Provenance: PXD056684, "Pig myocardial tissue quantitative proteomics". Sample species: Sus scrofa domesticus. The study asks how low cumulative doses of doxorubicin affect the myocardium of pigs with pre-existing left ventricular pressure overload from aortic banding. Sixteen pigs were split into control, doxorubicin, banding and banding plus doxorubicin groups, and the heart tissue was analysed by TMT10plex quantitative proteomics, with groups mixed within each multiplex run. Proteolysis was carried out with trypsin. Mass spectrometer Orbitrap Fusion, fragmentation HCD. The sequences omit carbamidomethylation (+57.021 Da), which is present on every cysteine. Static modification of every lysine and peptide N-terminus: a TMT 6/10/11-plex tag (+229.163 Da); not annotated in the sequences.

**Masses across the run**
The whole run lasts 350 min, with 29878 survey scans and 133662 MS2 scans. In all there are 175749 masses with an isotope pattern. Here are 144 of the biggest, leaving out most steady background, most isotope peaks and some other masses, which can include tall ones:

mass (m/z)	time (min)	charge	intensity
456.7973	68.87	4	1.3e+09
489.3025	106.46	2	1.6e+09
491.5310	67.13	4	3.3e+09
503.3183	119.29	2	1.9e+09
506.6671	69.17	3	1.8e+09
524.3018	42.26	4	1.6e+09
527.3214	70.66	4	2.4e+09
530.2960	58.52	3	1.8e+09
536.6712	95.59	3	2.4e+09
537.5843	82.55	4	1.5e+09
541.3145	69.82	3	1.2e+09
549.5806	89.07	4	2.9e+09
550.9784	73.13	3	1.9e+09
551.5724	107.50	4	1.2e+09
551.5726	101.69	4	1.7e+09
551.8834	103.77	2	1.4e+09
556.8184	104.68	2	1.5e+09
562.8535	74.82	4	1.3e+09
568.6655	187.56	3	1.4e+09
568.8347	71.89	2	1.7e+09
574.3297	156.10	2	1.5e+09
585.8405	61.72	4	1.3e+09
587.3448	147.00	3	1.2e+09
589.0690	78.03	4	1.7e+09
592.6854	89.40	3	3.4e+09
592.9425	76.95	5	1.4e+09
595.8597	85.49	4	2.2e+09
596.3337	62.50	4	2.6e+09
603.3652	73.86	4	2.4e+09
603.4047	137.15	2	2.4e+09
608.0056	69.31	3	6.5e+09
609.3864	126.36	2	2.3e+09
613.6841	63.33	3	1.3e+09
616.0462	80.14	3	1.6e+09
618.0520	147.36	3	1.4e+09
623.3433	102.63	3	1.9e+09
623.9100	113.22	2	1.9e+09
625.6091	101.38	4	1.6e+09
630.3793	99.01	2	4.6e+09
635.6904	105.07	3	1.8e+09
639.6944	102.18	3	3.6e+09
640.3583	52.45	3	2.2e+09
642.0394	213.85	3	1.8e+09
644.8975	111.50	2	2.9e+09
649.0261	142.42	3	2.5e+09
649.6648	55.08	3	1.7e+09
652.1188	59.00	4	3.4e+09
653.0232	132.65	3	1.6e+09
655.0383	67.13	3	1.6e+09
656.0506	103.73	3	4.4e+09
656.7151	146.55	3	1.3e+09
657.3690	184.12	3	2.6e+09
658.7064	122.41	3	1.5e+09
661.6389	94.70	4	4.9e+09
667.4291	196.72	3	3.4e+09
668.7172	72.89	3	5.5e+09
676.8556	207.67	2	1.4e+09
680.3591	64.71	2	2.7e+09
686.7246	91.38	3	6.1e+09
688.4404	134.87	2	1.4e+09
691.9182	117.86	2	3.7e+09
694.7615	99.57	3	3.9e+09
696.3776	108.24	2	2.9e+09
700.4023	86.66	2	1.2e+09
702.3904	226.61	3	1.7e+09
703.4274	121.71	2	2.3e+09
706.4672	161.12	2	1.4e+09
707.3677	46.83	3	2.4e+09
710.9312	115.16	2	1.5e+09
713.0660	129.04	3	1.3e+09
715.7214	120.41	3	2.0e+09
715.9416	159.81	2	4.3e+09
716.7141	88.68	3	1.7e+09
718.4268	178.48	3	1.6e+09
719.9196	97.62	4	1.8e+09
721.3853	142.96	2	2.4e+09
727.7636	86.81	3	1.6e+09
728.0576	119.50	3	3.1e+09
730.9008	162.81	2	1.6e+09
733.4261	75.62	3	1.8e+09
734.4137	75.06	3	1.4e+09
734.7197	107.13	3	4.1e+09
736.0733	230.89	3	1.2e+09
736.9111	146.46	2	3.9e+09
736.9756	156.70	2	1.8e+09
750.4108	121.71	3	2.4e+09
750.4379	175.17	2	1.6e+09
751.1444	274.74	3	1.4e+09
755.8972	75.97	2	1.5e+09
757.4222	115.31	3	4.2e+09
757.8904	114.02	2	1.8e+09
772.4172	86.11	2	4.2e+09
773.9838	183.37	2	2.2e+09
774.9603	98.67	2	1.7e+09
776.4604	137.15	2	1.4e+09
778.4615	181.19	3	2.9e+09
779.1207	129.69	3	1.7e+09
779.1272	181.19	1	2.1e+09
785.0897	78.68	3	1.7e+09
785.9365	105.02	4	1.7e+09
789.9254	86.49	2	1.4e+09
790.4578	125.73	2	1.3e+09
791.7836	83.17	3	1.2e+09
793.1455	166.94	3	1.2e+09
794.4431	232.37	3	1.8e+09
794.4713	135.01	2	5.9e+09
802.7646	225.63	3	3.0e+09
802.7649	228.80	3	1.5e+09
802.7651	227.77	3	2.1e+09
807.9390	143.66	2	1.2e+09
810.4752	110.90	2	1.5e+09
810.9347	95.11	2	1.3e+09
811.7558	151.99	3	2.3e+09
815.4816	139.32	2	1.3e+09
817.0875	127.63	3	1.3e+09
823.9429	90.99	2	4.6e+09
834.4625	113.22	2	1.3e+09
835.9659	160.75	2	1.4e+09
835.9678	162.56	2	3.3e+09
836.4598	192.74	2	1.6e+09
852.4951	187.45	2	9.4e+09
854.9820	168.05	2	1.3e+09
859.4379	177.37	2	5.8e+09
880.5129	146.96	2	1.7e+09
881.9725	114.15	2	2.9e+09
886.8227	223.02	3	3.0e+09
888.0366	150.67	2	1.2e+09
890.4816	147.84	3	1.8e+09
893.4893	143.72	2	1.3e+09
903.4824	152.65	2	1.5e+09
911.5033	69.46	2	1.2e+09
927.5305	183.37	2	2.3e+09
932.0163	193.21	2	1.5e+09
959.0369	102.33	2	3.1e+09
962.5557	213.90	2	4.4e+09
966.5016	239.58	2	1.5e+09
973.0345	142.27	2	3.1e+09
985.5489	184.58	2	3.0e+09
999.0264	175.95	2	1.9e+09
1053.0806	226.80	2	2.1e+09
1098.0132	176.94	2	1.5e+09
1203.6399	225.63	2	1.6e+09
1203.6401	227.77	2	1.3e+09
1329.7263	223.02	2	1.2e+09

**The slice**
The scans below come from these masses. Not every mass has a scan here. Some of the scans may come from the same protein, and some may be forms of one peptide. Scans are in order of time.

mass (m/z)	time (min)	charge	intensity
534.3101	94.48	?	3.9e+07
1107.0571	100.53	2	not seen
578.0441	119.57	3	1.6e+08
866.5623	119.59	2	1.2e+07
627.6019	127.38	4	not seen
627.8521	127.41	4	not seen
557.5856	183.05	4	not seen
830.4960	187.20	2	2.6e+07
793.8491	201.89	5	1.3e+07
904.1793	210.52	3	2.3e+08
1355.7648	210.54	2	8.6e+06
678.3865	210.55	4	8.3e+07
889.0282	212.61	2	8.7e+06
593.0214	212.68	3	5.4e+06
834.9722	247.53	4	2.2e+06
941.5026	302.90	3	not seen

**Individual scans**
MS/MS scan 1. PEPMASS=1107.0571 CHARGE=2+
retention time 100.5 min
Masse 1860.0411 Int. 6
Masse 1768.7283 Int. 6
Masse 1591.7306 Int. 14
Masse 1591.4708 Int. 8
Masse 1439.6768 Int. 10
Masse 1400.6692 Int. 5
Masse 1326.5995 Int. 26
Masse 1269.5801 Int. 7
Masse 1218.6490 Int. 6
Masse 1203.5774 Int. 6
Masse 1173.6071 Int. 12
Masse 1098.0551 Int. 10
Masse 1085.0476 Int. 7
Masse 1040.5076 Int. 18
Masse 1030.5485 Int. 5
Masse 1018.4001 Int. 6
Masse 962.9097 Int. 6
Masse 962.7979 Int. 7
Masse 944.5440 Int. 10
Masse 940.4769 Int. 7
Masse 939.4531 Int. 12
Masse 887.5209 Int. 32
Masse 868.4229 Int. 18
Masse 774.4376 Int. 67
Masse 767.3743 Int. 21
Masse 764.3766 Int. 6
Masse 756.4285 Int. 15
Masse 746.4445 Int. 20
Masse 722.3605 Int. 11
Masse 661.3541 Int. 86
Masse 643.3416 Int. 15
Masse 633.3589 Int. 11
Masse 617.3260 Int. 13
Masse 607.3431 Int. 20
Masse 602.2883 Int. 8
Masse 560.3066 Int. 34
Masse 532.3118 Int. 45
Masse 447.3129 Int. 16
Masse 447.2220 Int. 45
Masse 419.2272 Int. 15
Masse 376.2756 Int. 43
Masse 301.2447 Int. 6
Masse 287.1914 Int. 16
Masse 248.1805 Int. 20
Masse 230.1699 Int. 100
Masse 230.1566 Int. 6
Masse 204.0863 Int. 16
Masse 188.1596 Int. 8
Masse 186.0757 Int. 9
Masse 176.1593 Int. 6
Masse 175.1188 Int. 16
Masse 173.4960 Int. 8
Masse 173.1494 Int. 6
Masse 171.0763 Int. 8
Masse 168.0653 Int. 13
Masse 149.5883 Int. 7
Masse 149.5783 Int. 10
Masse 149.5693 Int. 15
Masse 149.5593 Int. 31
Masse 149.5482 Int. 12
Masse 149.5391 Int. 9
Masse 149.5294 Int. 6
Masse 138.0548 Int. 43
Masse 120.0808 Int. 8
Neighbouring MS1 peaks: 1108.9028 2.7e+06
Possible identities:
1. GCITIIGGGDTATCCAK, probability 99%
From: Phosphoglycerate kinase 1 (PGK1, Q7SIB7) (or a close relative)
Assigned peaks: whole tag at 230.1699, b4 at 661.3541, b5 at 774.4376, a3 at 532.3118, b2 at 447.2220, y1 at 376.2756, b3 at 560.3066, b6 at 887.5209, y11 at 1326.5995, y4 at 767.3743, a5 at 746.4445, y3 at 607.3431, y7 at 1040.5076, y5 at 868.4229, y2 at 447.3129, b1 at 287.1914, a2 at 419.2272, b5-18 at 756.4285, b4-18 at 643.3416, b10 at 1173.6071, y6 at 939.4531, a4 at 633.3589, precursor-18^2+ at 1098.0551, y12 at 1439.6768, b7 at 944.5440, y10 at 1269.5801

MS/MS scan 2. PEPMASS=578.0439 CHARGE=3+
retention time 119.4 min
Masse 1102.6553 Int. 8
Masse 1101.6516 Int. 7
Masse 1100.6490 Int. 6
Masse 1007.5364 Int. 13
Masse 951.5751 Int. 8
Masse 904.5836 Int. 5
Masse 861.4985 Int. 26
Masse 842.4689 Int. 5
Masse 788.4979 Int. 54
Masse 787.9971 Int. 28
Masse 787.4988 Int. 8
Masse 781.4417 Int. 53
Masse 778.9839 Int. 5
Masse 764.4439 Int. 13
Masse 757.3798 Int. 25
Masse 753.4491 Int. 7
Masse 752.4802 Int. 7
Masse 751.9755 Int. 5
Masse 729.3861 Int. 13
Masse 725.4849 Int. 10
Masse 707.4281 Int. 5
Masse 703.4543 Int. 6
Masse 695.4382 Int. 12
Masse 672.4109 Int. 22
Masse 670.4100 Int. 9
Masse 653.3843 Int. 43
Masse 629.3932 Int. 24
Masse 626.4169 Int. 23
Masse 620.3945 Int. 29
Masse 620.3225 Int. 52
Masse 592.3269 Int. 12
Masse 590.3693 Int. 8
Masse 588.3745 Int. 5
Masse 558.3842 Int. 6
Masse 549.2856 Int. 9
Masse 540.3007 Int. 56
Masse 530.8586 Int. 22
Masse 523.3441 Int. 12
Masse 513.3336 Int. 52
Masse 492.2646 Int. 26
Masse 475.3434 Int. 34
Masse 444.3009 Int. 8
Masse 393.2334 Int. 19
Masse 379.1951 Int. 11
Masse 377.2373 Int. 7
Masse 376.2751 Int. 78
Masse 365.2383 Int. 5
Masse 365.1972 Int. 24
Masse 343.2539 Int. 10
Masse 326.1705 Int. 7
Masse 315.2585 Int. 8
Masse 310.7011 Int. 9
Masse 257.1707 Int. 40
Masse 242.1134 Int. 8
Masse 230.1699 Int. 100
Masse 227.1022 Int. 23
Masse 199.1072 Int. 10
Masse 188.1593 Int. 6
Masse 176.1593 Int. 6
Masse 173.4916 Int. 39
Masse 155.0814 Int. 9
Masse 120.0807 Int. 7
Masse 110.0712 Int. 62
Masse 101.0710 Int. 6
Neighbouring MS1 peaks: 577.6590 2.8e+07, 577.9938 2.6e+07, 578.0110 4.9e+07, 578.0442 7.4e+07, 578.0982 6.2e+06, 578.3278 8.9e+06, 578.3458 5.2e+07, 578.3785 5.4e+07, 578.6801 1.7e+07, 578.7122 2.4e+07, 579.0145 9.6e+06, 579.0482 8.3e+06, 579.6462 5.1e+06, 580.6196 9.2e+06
Possible identities:
1. LTLDKLDVK, probability 99%
From: Phosphoglycerate kinase 1 (PGK1, Q7SIB7) (or a close relative)
Assigned peaks: whole tag at 230.1699, y1 at 376.2751, y2 at 475.3434, b7-18^2+ at 620.3945, b7^2+ at 629.3932, b4 at 672.4109, y5^2+ at 530.8586, y8^2+ at 695.4382, b1 at 343.2539, b8-17^2+ at 670.4100, y3 at 590.3693, a1 at 315.2585, b2 at 444.3009, y4 at 703.4543, y6^2+ at 588.3745
Probable co-eluting peptide: YFLQPEVLHK, 3+, precursor 578.01. Ions: y2 at 513.3336, b2 at 540.3007, y3 at 626.4169, b3 at 653.3843, y4 at 725.4849, b4 at 781.4417, y6 at 951.5751, b6 at 1007.5364

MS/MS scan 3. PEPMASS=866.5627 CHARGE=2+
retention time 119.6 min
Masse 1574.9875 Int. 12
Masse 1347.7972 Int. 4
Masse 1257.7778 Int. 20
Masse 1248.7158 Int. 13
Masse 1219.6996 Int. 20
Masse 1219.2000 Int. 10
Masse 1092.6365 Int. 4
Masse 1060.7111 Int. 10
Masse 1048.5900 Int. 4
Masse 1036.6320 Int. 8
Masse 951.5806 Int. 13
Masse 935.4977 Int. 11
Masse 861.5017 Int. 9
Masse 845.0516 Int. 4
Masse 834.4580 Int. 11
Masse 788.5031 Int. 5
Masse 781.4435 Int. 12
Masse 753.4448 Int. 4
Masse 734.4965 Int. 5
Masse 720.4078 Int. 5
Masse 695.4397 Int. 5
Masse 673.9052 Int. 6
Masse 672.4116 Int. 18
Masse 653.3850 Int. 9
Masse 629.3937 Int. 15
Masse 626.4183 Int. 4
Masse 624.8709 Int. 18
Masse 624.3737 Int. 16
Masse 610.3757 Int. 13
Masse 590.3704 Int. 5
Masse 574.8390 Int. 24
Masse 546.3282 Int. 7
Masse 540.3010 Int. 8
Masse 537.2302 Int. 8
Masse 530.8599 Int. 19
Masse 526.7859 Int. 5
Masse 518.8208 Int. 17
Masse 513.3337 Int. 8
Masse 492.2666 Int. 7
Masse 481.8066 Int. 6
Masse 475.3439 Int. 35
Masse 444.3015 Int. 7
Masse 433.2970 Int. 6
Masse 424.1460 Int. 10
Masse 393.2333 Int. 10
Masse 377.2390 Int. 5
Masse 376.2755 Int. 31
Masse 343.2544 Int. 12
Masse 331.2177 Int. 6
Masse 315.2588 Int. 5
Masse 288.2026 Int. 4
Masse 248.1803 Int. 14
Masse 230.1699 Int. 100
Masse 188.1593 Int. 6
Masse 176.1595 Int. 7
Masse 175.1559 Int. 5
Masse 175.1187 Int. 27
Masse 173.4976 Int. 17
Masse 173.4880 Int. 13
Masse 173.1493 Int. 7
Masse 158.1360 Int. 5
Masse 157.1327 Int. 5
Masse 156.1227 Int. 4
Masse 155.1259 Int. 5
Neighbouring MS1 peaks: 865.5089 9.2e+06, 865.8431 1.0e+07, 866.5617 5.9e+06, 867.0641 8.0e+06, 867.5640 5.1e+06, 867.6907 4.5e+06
Same neutral mass as scan 2, in a different charge state and at about the same time. Recurring here: that scan's b2, b4, b7^2+, y1, y2, y3, y5^2+ and y8^2+.
Possible identities:
1. LTLDKLDVK, probability 99%
From: Phosphoglycerate kinase 1 (PGK1, Q7SIB7) (or a close relative)
Assigned peaks: whole tag at 230.1699, y2 at 475.3439, y1 at 376.2755, b7 at 1257.7778, y5^2+ at 530.8599, b4 at 672.4116, b7^2+ at 629.3937, b1 at 343.2544, y5 at 1060.7111, b2 at 444.3015, a1 at 315.2588, y8^2+ at 695.4397, y3 at 590.3704

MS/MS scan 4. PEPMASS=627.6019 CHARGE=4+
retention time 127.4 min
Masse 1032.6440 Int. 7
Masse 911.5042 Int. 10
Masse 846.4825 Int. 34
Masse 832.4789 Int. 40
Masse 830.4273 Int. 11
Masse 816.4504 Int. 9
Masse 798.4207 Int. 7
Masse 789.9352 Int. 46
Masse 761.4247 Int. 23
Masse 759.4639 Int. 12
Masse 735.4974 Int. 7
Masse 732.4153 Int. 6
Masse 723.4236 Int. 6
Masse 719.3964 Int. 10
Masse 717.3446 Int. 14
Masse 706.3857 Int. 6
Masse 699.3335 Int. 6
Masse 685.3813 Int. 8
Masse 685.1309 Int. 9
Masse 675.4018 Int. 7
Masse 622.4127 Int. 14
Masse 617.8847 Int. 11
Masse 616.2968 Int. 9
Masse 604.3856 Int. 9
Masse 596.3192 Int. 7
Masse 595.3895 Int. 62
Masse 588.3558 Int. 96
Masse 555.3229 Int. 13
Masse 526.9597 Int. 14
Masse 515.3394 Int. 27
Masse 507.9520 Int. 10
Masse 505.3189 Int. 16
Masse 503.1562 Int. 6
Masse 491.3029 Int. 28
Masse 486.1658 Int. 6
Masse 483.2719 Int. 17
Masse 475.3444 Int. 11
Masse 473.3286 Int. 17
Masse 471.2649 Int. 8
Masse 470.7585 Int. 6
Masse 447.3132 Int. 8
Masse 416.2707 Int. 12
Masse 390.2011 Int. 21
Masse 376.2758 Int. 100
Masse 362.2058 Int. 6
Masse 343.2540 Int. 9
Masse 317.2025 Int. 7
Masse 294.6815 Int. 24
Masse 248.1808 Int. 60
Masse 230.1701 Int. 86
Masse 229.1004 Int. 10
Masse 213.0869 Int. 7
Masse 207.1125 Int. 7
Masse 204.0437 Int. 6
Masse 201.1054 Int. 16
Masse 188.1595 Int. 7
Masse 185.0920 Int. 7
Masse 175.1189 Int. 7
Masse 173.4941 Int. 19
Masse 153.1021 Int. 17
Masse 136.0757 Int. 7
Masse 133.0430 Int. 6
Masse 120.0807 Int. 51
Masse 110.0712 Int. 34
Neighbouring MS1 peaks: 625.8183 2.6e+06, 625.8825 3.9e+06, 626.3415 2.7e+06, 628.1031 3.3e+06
Possible identities:
1. SVVLMSHLGRPDGIPMPDK, probability 99%
From: Phosphoglycerate kinase 1 (PGK1, Q7SIB7)
Assigned peaks: y1 at 376.2758, y3 at 588.3558, whole tag at 230.1701, b13^2+ at 789.9352, imm H at 110.0712, y2 at 491.3029, b3 at 515.3394, y3^2+ at 294.6815, b12^2+ at 761.4247, b7-18^2+ at 483.2719, int PM-28 at 201.1054, b13^3+ at 526.9597, b2 at 416.2707, b5 at 759.4639, y4 at 719.3964, b12^3+ at 507.9520, int PM at 229.1004, y5 at 816.4504, int PD-28 at 185.0920, int PD at 213.0869, b1 at 317.2025, y11^2+ at 706.3857

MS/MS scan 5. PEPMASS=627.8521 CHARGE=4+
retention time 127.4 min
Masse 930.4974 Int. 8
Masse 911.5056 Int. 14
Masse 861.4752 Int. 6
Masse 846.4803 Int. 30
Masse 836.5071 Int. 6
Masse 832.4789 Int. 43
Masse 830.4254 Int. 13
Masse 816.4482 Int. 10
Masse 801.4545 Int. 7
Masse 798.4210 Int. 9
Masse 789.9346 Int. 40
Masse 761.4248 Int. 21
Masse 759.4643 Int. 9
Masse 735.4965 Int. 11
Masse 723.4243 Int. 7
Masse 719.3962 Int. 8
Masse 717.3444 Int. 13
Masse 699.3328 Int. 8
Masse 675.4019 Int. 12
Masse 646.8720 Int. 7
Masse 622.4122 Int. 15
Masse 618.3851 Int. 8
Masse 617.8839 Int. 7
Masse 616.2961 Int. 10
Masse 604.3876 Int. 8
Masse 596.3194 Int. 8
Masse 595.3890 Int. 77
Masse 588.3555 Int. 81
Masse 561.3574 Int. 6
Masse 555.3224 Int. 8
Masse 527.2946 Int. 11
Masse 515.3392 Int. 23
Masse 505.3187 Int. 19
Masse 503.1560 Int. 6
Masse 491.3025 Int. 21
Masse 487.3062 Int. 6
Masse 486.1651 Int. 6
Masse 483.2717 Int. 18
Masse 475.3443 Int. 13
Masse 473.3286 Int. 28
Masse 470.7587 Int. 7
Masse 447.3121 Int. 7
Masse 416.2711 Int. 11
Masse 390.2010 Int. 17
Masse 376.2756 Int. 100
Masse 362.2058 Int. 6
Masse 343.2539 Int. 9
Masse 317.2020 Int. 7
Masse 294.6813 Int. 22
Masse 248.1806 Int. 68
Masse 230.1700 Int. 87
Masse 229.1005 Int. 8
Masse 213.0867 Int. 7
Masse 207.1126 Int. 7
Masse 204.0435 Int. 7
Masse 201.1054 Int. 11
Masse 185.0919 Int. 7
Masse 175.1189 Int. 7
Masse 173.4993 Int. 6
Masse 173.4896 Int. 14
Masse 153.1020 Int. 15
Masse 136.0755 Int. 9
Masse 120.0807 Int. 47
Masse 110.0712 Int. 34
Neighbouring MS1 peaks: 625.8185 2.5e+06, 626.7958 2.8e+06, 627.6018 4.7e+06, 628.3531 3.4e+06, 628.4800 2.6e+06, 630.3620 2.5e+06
Possible identities:
1. SVVLMSHLGRPDGIPMPDK via the M+1 peak, probability 99%
From: Phosphoglycerate kinase 1 (PGK1, Q7SIB7)
Assigned peaks: y1 at 376.2756, whole tag at 230.1700, y3 at 588.3555, b13^2+ at 789.9346, imm H at 110.0712, b3 at 515.3392, y3^2+ at 294.6813, y2 at 491.3025, b12^2+ at 761.4248, b7-18^2+ at 483.2717, b2 at 416.2711, y5 at 816.4482, b5 at 759.4643, y4 at 719.3962, b10-17^2+ at 646.8720, b1 at 317.2020

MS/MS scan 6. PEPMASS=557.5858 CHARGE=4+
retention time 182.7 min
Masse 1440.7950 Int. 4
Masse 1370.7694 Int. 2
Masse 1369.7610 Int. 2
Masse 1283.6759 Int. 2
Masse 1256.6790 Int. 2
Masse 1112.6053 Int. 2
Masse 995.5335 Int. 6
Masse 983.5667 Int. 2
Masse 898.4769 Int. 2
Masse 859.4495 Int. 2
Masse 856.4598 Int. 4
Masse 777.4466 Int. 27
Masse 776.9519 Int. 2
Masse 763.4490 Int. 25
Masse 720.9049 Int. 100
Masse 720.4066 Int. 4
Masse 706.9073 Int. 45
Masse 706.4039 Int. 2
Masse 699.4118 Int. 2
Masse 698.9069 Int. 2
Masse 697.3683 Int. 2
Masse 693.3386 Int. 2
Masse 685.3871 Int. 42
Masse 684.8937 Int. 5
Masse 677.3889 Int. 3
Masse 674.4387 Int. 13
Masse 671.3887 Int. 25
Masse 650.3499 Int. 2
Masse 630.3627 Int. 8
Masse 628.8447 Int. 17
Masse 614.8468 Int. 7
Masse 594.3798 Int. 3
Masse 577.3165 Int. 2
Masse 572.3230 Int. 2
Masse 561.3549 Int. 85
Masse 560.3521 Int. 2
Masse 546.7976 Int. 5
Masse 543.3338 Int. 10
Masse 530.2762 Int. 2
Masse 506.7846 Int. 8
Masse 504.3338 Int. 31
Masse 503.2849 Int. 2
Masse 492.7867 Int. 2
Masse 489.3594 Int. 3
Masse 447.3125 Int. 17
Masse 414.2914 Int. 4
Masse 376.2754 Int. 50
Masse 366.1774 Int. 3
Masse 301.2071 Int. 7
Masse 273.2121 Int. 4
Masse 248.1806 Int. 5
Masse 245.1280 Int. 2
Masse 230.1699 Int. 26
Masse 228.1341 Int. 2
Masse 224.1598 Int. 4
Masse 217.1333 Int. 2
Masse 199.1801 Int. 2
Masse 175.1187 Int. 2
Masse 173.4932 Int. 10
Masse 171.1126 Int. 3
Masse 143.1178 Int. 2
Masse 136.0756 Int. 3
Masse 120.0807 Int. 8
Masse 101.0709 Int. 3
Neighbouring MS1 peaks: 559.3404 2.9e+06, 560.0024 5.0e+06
Possible identities:
1. ALESPERPFLAILGGAK, probability 99%
From: Phosphoglycerate kinase 1 (PGK1, Q7SIB7)
Assigned peaks: b11^2+ at 720.9049, y4 at 561.3549, y1 at 376.2754, b10^2+ at 685.3871, y3 at 504.3338, b12^2+ at 777.4466, whole tag at 230.1699, b9^2+ at 628.8447, y2 at 447.3125, y5 at 674.4387, b3 at 543.3338, imm F at 120.0807, b4 at 630.3627, b7^2+ at 506.7846, b1 at 301.2071, b7-17 at 995.5335, b8-17^2+ at 546.7976, b2 at 414.2914, b6 at 856.4598, a1 at 273.2121, b11 at 1440.7950, y2^2+ at 224.1598, int LG at 171.1126, int PF-28 at 217.1333, int LGG at 228.1341, b10 iso1 at 1370.7694, int PF at 245.1280, int LG-28 at 143.1178, b9 at 1256.6790, b10 at 1369.7610

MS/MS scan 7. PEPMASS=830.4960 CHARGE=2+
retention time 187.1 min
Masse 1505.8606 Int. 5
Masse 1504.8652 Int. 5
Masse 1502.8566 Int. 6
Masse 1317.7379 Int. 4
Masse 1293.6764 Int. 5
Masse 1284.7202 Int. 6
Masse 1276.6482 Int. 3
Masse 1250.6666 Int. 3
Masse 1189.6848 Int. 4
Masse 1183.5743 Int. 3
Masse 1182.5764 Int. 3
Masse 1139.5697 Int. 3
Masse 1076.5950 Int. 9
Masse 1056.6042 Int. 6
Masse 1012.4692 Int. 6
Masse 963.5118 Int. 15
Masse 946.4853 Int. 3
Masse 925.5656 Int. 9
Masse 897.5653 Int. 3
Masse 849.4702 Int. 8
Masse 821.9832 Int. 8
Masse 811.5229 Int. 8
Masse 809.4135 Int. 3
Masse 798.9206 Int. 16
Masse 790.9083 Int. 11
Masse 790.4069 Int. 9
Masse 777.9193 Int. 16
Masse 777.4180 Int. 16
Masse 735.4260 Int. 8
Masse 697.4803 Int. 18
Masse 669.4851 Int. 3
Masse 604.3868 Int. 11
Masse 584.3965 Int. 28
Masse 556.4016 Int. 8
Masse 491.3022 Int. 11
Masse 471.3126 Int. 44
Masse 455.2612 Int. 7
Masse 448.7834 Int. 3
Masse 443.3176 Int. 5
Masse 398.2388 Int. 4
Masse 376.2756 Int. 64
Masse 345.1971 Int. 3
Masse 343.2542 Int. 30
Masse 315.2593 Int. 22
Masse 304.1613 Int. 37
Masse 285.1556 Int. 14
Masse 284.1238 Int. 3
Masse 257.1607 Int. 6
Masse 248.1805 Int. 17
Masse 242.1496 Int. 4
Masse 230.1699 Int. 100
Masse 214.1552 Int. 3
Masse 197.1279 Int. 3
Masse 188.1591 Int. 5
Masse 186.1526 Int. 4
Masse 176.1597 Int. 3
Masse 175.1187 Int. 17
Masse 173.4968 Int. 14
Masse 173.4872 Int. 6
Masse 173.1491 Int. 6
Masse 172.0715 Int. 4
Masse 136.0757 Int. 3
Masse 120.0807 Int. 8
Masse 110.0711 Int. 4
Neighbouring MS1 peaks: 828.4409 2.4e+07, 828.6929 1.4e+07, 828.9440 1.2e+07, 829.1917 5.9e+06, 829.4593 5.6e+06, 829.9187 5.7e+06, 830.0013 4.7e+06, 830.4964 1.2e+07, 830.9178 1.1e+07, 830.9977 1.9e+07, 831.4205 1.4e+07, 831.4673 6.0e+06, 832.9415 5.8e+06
Possible identities:
1. IQLINNMLDK, probability 99%
From: Phosphoglycerate kinase 1 (PGK1, Q7SIB7)
Assigned peaks: whole tag at 230.1699, y1 at 376.2756, b2 at 471.3126, b1 at 343.2542, b3 at 584.3965, a1 at 315.2593, b4 at 697.4803, y6 at 963.5118, y2 at 491.3022, y3 at 604.3868, b6 at 925.5656, y7 at 1076.5950, a3 at 556.4016, b5 at 811.5229, y5 at 849.4702, precursor-17^2+ at 821.9832, y4 at 735.4260, int LINN at 455.2612, b9 at 1284.7202, b7 at 1056.6042, a2 at 443.3176, y8 at 1189.6848, y9 at 1317.7379, int QL at 242.1496, a6 at 897.5653, y6-17 at 946.4853, a4 at 669.4851, int QL-28 at 214.1552

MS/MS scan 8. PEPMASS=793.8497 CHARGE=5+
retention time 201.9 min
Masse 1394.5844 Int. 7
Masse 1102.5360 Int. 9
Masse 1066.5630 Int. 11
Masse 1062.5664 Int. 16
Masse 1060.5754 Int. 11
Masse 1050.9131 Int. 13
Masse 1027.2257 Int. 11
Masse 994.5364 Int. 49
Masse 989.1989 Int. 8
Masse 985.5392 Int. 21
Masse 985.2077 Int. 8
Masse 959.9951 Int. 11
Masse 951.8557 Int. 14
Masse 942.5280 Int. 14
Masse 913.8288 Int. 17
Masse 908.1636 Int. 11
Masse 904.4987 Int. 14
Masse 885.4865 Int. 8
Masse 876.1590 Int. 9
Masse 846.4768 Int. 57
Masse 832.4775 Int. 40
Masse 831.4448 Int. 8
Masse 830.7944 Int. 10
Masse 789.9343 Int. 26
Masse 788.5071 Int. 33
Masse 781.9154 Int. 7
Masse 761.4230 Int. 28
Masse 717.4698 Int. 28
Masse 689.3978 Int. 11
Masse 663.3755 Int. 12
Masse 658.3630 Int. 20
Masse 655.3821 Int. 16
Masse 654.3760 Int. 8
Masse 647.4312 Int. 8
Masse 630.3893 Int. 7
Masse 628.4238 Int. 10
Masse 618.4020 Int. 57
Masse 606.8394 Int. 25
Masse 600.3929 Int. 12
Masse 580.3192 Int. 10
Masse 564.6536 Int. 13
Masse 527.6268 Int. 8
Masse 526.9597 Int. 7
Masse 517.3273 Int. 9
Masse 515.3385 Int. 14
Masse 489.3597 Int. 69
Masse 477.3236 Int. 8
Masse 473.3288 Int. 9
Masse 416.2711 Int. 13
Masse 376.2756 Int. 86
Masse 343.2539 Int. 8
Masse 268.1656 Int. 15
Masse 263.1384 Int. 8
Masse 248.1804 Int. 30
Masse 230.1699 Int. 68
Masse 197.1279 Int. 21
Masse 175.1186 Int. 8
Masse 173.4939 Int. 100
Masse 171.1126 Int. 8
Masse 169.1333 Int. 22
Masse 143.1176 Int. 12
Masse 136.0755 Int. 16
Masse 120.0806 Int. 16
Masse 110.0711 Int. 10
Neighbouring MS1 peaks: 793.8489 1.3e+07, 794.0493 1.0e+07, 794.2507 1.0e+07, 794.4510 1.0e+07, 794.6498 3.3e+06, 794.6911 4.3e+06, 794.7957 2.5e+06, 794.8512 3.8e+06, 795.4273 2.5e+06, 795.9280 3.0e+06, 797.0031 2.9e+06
Relative to scan 4, the neutral mass is about 1457.83 Da heavier. The peaks in common include scan 4's b2, b3, b12^2+, b13^2+, b13^3+ and y1.
Possible identities:
1. SVVLMSHLGRPDGIPMPDKYSLEPVAVELK, probability 99%
From: Phosphoglycerate kinase 1 (PGK1, Q7SIB7)
Assigned peaks: y1 at 376.2756, y2 at 489.3597, whole tag at 230.1699, b14^2+ at 846.4768, y3 at 618.4020, b23^3+ at 994.5364, y5 at 788.5071, y4 at 717.4698, b12^2+ at 761.4230, b13^2+ at 789.9343, int PV-28 at 169.1333, int PV at 197.1279, b21^3+ at 913.8288, imm Y at 136.0755, b10^2+ at 655.3821, int GIP at 268.1656, b3 at 515.3385, b2 at 416.2711, b14^3+ at 564.6536, y3-18 at 600.3929, int LG-28 at 143.1176, b18^2+ at 1066.5630, imm H at 110.0711, b4 at 628.4238, int LG at 171.1126, b13^3+ at 526.9597

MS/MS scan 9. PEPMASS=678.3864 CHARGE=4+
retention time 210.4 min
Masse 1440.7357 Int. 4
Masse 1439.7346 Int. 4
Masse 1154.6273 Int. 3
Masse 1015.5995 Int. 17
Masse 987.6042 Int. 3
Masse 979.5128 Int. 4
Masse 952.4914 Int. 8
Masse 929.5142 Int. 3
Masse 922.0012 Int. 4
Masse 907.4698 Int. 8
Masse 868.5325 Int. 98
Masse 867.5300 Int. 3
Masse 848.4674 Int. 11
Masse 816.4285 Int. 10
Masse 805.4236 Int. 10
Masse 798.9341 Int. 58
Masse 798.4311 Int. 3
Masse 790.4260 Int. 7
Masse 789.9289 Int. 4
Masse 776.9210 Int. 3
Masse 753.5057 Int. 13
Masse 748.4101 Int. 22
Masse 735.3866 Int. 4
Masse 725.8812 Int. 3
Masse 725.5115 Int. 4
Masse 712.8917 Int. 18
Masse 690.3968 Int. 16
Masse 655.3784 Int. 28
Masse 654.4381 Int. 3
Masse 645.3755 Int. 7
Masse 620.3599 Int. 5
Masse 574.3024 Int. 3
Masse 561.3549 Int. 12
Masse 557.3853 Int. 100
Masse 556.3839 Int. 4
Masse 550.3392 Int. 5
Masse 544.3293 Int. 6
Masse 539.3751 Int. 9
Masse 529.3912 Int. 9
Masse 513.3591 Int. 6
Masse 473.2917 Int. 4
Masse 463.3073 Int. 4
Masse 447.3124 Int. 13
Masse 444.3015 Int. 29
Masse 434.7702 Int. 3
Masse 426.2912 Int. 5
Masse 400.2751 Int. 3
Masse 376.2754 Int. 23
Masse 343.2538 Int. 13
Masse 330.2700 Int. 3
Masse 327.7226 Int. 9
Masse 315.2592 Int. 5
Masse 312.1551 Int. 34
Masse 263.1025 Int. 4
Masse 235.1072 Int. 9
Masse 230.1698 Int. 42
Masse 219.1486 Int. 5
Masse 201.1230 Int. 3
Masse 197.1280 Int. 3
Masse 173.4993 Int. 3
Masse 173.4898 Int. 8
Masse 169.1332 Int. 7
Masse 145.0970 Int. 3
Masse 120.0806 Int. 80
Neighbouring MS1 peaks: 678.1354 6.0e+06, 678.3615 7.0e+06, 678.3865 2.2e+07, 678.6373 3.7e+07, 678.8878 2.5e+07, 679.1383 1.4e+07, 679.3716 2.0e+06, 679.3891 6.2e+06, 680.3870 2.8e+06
Possible identities:
1. ITLPVDFVTADKFDENAK, probability 99%
From: Phosphoglycerate kinase 1 (PGK1, Q7SIB7)
Assigned peaks: b3 at 557.3853, b6 at 868.5325, imm F at 120.0806, y10^2+ at 798.9341, whole tag at 230.1698, int PVD at 312.1551, b2 at 444.3015, y7^2+ at 655.3784, y1 at 376.2754, y9^2+ at 748.4101, y8^2+ at 712.8917, b7 at 1015.5995, y4 at 690.3968, y2 at 447.3124, b1 at 343.2538, b5 at 753.5057, y3 at 561.3549, y11^2+ at 848.4674, y5 at 805.4236, a3 at 529.3912, b3-18 at 539.3751, int DF-28 at 235.1072, y6 at 952.4914, int PV-28 at 169.1332, int TADK at 645.3755, y10-17^2+ at 790.4260, y3-17 at 544.3293, int DKF at 620.3599, a1 at 315.2592, b2-18 at 426.2912, int DF at 263.1025, y13^2+ at 979.5128, y10-18^2+ at 789.9289, int DKFD at 735.3866, int DK at 473.2917, y12^2+ at 922.0012, a5 at 725.5115, int PV at 197.1280, int VT at 201.1230, a7 at 987.6042, b4 at 654.4381
Probable co-eluting peptide: NETLELLSEPPVCSVNFSSK, 4+, precursor 677.86. Ions: y2 at 463.3073, y3 at 550.3392, b3 at 574.3024, b5 at 816.4285, b6 at 929.5142

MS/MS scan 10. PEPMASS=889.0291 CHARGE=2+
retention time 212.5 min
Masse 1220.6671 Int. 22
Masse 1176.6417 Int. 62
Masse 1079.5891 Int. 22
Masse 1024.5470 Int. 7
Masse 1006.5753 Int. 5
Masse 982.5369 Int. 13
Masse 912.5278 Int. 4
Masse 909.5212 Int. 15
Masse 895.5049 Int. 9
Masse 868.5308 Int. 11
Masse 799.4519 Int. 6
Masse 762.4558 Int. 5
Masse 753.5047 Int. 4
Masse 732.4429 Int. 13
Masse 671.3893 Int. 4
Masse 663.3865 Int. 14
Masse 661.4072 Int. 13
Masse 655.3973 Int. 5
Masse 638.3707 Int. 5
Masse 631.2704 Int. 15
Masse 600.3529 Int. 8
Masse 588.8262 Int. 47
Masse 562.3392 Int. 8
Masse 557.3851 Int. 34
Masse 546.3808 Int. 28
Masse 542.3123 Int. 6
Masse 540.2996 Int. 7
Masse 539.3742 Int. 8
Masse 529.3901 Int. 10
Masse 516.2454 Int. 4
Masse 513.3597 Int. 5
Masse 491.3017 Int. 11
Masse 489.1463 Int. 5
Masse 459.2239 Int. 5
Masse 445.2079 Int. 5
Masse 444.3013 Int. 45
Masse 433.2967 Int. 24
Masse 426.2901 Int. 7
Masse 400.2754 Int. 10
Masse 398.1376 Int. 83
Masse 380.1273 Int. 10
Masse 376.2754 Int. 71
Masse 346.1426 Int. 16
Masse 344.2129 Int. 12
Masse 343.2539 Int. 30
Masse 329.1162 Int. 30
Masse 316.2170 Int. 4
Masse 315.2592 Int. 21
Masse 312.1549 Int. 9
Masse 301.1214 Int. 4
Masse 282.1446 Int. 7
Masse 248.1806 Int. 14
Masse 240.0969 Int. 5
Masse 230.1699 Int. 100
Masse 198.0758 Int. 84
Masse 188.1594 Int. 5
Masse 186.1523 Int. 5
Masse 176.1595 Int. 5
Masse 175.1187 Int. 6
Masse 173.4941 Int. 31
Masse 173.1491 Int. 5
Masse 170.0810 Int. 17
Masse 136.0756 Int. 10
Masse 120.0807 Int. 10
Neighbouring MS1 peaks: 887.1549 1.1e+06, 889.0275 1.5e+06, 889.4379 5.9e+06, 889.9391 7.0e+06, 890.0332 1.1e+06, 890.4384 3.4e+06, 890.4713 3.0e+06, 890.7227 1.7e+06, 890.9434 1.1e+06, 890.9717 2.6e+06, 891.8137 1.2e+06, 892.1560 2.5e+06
Against scan 9, the neutral mass is about 933.47 Da lighter. Shared peaks include that scan's b1, b2, b3, b5, b6 and y1.
Possible identities:
1. ITLPVDFVTADK, probability 99%
From: Phosphoglycerate kinase 1 (PGK1, Q7SIB7)
Assigned peaks: whole tag at 230.1699, y1 at 376.2754, b2 at 444.3013, b3 at 557.3851, b1 at 343.2539, y9 at 1220.6671, a1 at 315.2592, y6 at 909.5212, y4 at 663.3865, b6 at 868.5308, y2 at 491.3017, a3 at 529.3901, imm F at 120.0807, int PVD at 312.1549, y3 at 562.3392, b3-18 at 539.3742, y7 at 1024.5470, b2-18 at 426.2901, y5 at 762.4558, int PVDF at 459.2239, b5 at 753.5047

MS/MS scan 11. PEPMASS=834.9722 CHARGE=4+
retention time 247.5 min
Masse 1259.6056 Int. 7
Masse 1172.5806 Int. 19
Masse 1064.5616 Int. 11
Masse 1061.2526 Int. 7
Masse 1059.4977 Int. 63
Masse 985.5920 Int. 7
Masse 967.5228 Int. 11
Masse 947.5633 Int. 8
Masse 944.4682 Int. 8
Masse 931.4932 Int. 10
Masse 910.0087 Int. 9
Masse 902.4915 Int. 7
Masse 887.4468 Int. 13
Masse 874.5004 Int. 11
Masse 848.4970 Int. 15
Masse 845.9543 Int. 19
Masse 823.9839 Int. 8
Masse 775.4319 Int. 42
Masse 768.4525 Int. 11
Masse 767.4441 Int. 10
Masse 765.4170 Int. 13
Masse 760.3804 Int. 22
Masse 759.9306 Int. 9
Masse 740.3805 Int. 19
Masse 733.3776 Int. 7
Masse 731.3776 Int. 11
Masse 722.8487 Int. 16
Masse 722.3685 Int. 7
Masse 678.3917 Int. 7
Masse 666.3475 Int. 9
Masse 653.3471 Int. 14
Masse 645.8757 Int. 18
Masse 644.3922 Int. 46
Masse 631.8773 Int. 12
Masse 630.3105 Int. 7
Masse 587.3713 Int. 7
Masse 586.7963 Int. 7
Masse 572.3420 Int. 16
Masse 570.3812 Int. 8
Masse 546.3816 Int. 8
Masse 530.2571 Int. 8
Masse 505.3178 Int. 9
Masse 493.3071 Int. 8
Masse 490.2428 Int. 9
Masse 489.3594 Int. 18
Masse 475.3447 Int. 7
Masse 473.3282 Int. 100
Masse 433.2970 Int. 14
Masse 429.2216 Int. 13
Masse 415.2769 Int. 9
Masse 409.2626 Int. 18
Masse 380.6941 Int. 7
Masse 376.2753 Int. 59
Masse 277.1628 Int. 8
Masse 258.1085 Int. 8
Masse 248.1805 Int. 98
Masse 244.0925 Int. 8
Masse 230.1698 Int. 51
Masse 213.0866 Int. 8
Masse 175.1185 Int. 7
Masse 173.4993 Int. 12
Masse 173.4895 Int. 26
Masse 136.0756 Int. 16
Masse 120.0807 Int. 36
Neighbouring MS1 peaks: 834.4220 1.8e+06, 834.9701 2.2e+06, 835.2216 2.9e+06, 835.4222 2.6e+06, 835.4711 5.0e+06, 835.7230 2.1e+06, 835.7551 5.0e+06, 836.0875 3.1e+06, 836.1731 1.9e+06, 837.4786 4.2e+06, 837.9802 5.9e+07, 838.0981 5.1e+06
Possible identities:
1. KTEPATGFIDGDLIESFLDISRPK, probability 90%
From: DNA damage-binding protein 1 (A0A8D0TXF6)
Assigned peaks: y2 at 473.3282, y1 at 376.2753, whole tag at 230.1698, imm F at 120.0807, b12^2+ at 845.9543, b8^2+ at 645.8757, b3^2+ at 409.2626, b7^2+ at 572.3420, y15^2+ at 967.5228, y11^2+ at 767.4441, b10^2+ at 759.9306, y5^2+ at 415.2769, y14^2+ at 910.0087, b5^2+ at 493.3071, y12^2+ at 823.9839, b13^2+ at 902.4915

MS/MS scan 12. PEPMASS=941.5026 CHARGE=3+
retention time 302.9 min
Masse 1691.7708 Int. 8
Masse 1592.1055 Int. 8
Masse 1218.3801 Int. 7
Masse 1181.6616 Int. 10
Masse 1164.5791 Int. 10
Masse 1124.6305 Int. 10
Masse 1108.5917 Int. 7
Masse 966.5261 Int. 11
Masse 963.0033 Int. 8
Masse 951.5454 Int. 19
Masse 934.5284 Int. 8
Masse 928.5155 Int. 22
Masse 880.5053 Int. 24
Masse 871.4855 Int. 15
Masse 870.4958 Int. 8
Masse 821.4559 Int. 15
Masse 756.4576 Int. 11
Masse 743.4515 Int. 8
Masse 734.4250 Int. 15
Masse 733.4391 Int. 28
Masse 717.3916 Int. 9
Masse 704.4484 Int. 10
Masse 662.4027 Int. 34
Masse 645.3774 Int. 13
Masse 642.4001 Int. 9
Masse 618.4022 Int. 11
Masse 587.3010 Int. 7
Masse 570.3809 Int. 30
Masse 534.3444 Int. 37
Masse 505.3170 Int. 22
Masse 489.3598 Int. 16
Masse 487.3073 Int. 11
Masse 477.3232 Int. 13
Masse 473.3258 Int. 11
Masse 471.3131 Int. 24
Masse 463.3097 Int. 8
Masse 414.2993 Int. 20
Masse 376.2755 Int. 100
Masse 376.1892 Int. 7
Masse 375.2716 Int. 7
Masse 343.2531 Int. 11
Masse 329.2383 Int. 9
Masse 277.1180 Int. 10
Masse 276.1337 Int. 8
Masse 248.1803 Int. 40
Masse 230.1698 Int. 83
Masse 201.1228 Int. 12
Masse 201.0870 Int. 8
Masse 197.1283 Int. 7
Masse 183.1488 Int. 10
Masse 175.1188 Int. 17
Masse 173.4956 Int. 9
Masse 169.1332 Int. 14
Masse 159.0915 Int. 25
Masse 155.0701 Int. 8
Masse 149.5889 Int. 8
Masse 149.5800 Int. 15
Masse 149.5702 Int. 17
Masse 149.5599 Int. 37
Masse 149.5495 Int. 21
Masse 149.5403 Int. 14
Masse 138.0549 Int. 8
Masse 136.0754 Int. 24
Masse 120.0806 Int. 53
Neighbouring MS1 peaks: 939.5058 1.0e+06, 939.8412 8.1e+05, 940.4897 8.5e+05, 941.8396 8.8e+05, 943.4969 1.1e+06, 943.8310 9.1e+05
Possible identities:
1. QIVWN(deam)GPVGVFEWEAFAQGTK, probability 98%
From: Phosphoglycerate kinase 1 (PGK1, Q7SIB7)
Assigned peaks: y1 at 376.2755, whole tag at 230.1698, imm F at 120.0806, y3 at 534.3444, y4 at 662.4027, b3 at 570.3809, y5 at 733.4391, imm W at 159.0915, b2 at 471.3131, y6 at 880.5053, b6 at 928.5155, y7 at 951.5454, b5 at 871.4855, int PV-28 at 169.1332, y2 at 477.3232, y4-17 at 645.3774, b4 at 756.4576, b9 at 1181.6616, int FE at 277.1180, b8 at 1124.6305, int EA at 201.0870, int VFE at 376.1892, int PV at 197.1283

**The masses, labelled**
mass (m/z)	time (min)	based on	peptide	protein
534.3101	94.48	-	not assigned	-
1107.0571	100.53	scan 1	GCITIIGGGDTATCCAK	PGK1 (or a close relative)
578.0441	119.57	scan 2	LTLDKLDVK	PGK1 (or a close relative)
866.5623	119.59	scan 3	LTLDKLDVK	PGK1 (or a close relative)
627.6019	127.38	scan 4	SVVLMSHLGRPDGIPMPDK	PGK1
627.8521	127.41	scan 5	SVVLMSHLGRPDGIPMPDK via the M+1 peak	PGK1
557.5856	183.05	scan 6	ALESPERPFLAILGGAK	PGK1
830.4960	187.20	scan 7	IQLINNMLDK	PGK1
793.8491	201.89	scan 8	SVVLMSHLGRPDGIPMPDKYSLEPVAVELK	PGK1
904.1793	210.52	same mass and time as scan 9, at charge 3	ITLPVDFVTADKFDENAK	PGK1
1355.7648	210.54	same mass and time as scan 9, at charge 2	ITLPVDFVTADKFDENAK	PGK1
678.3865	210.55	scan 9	ITLPVDFVTADKFDENAK	PGK1
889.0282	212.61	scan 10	ITLPVDFVTADK	PGK1
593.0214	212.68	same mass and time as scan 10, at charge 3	ITLPVDFVTADK	PGK1
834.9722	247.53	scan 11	KTEPATGFIDGDLIESFLDISRPK	DNA damage-binding protein 1 (A0A8D0TXF6)
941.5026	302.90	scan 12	QIVWN(deam)GPVGVFEWEAFAQGTK	PGK1

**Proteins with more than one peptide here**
- Scans 1, 2, 3, 4, 5, 6, 7, 8, 9, 10 and 12: 9 peptides of Phosphoglycerate kinase 1 (PGK1, Q7SIB7). These scans cover residues 7-15, 57-86, 200-216, 221-230, 280-297, 333-353 and 366-382 of its 417 residues. 2 of the peptides could also come from a close relative.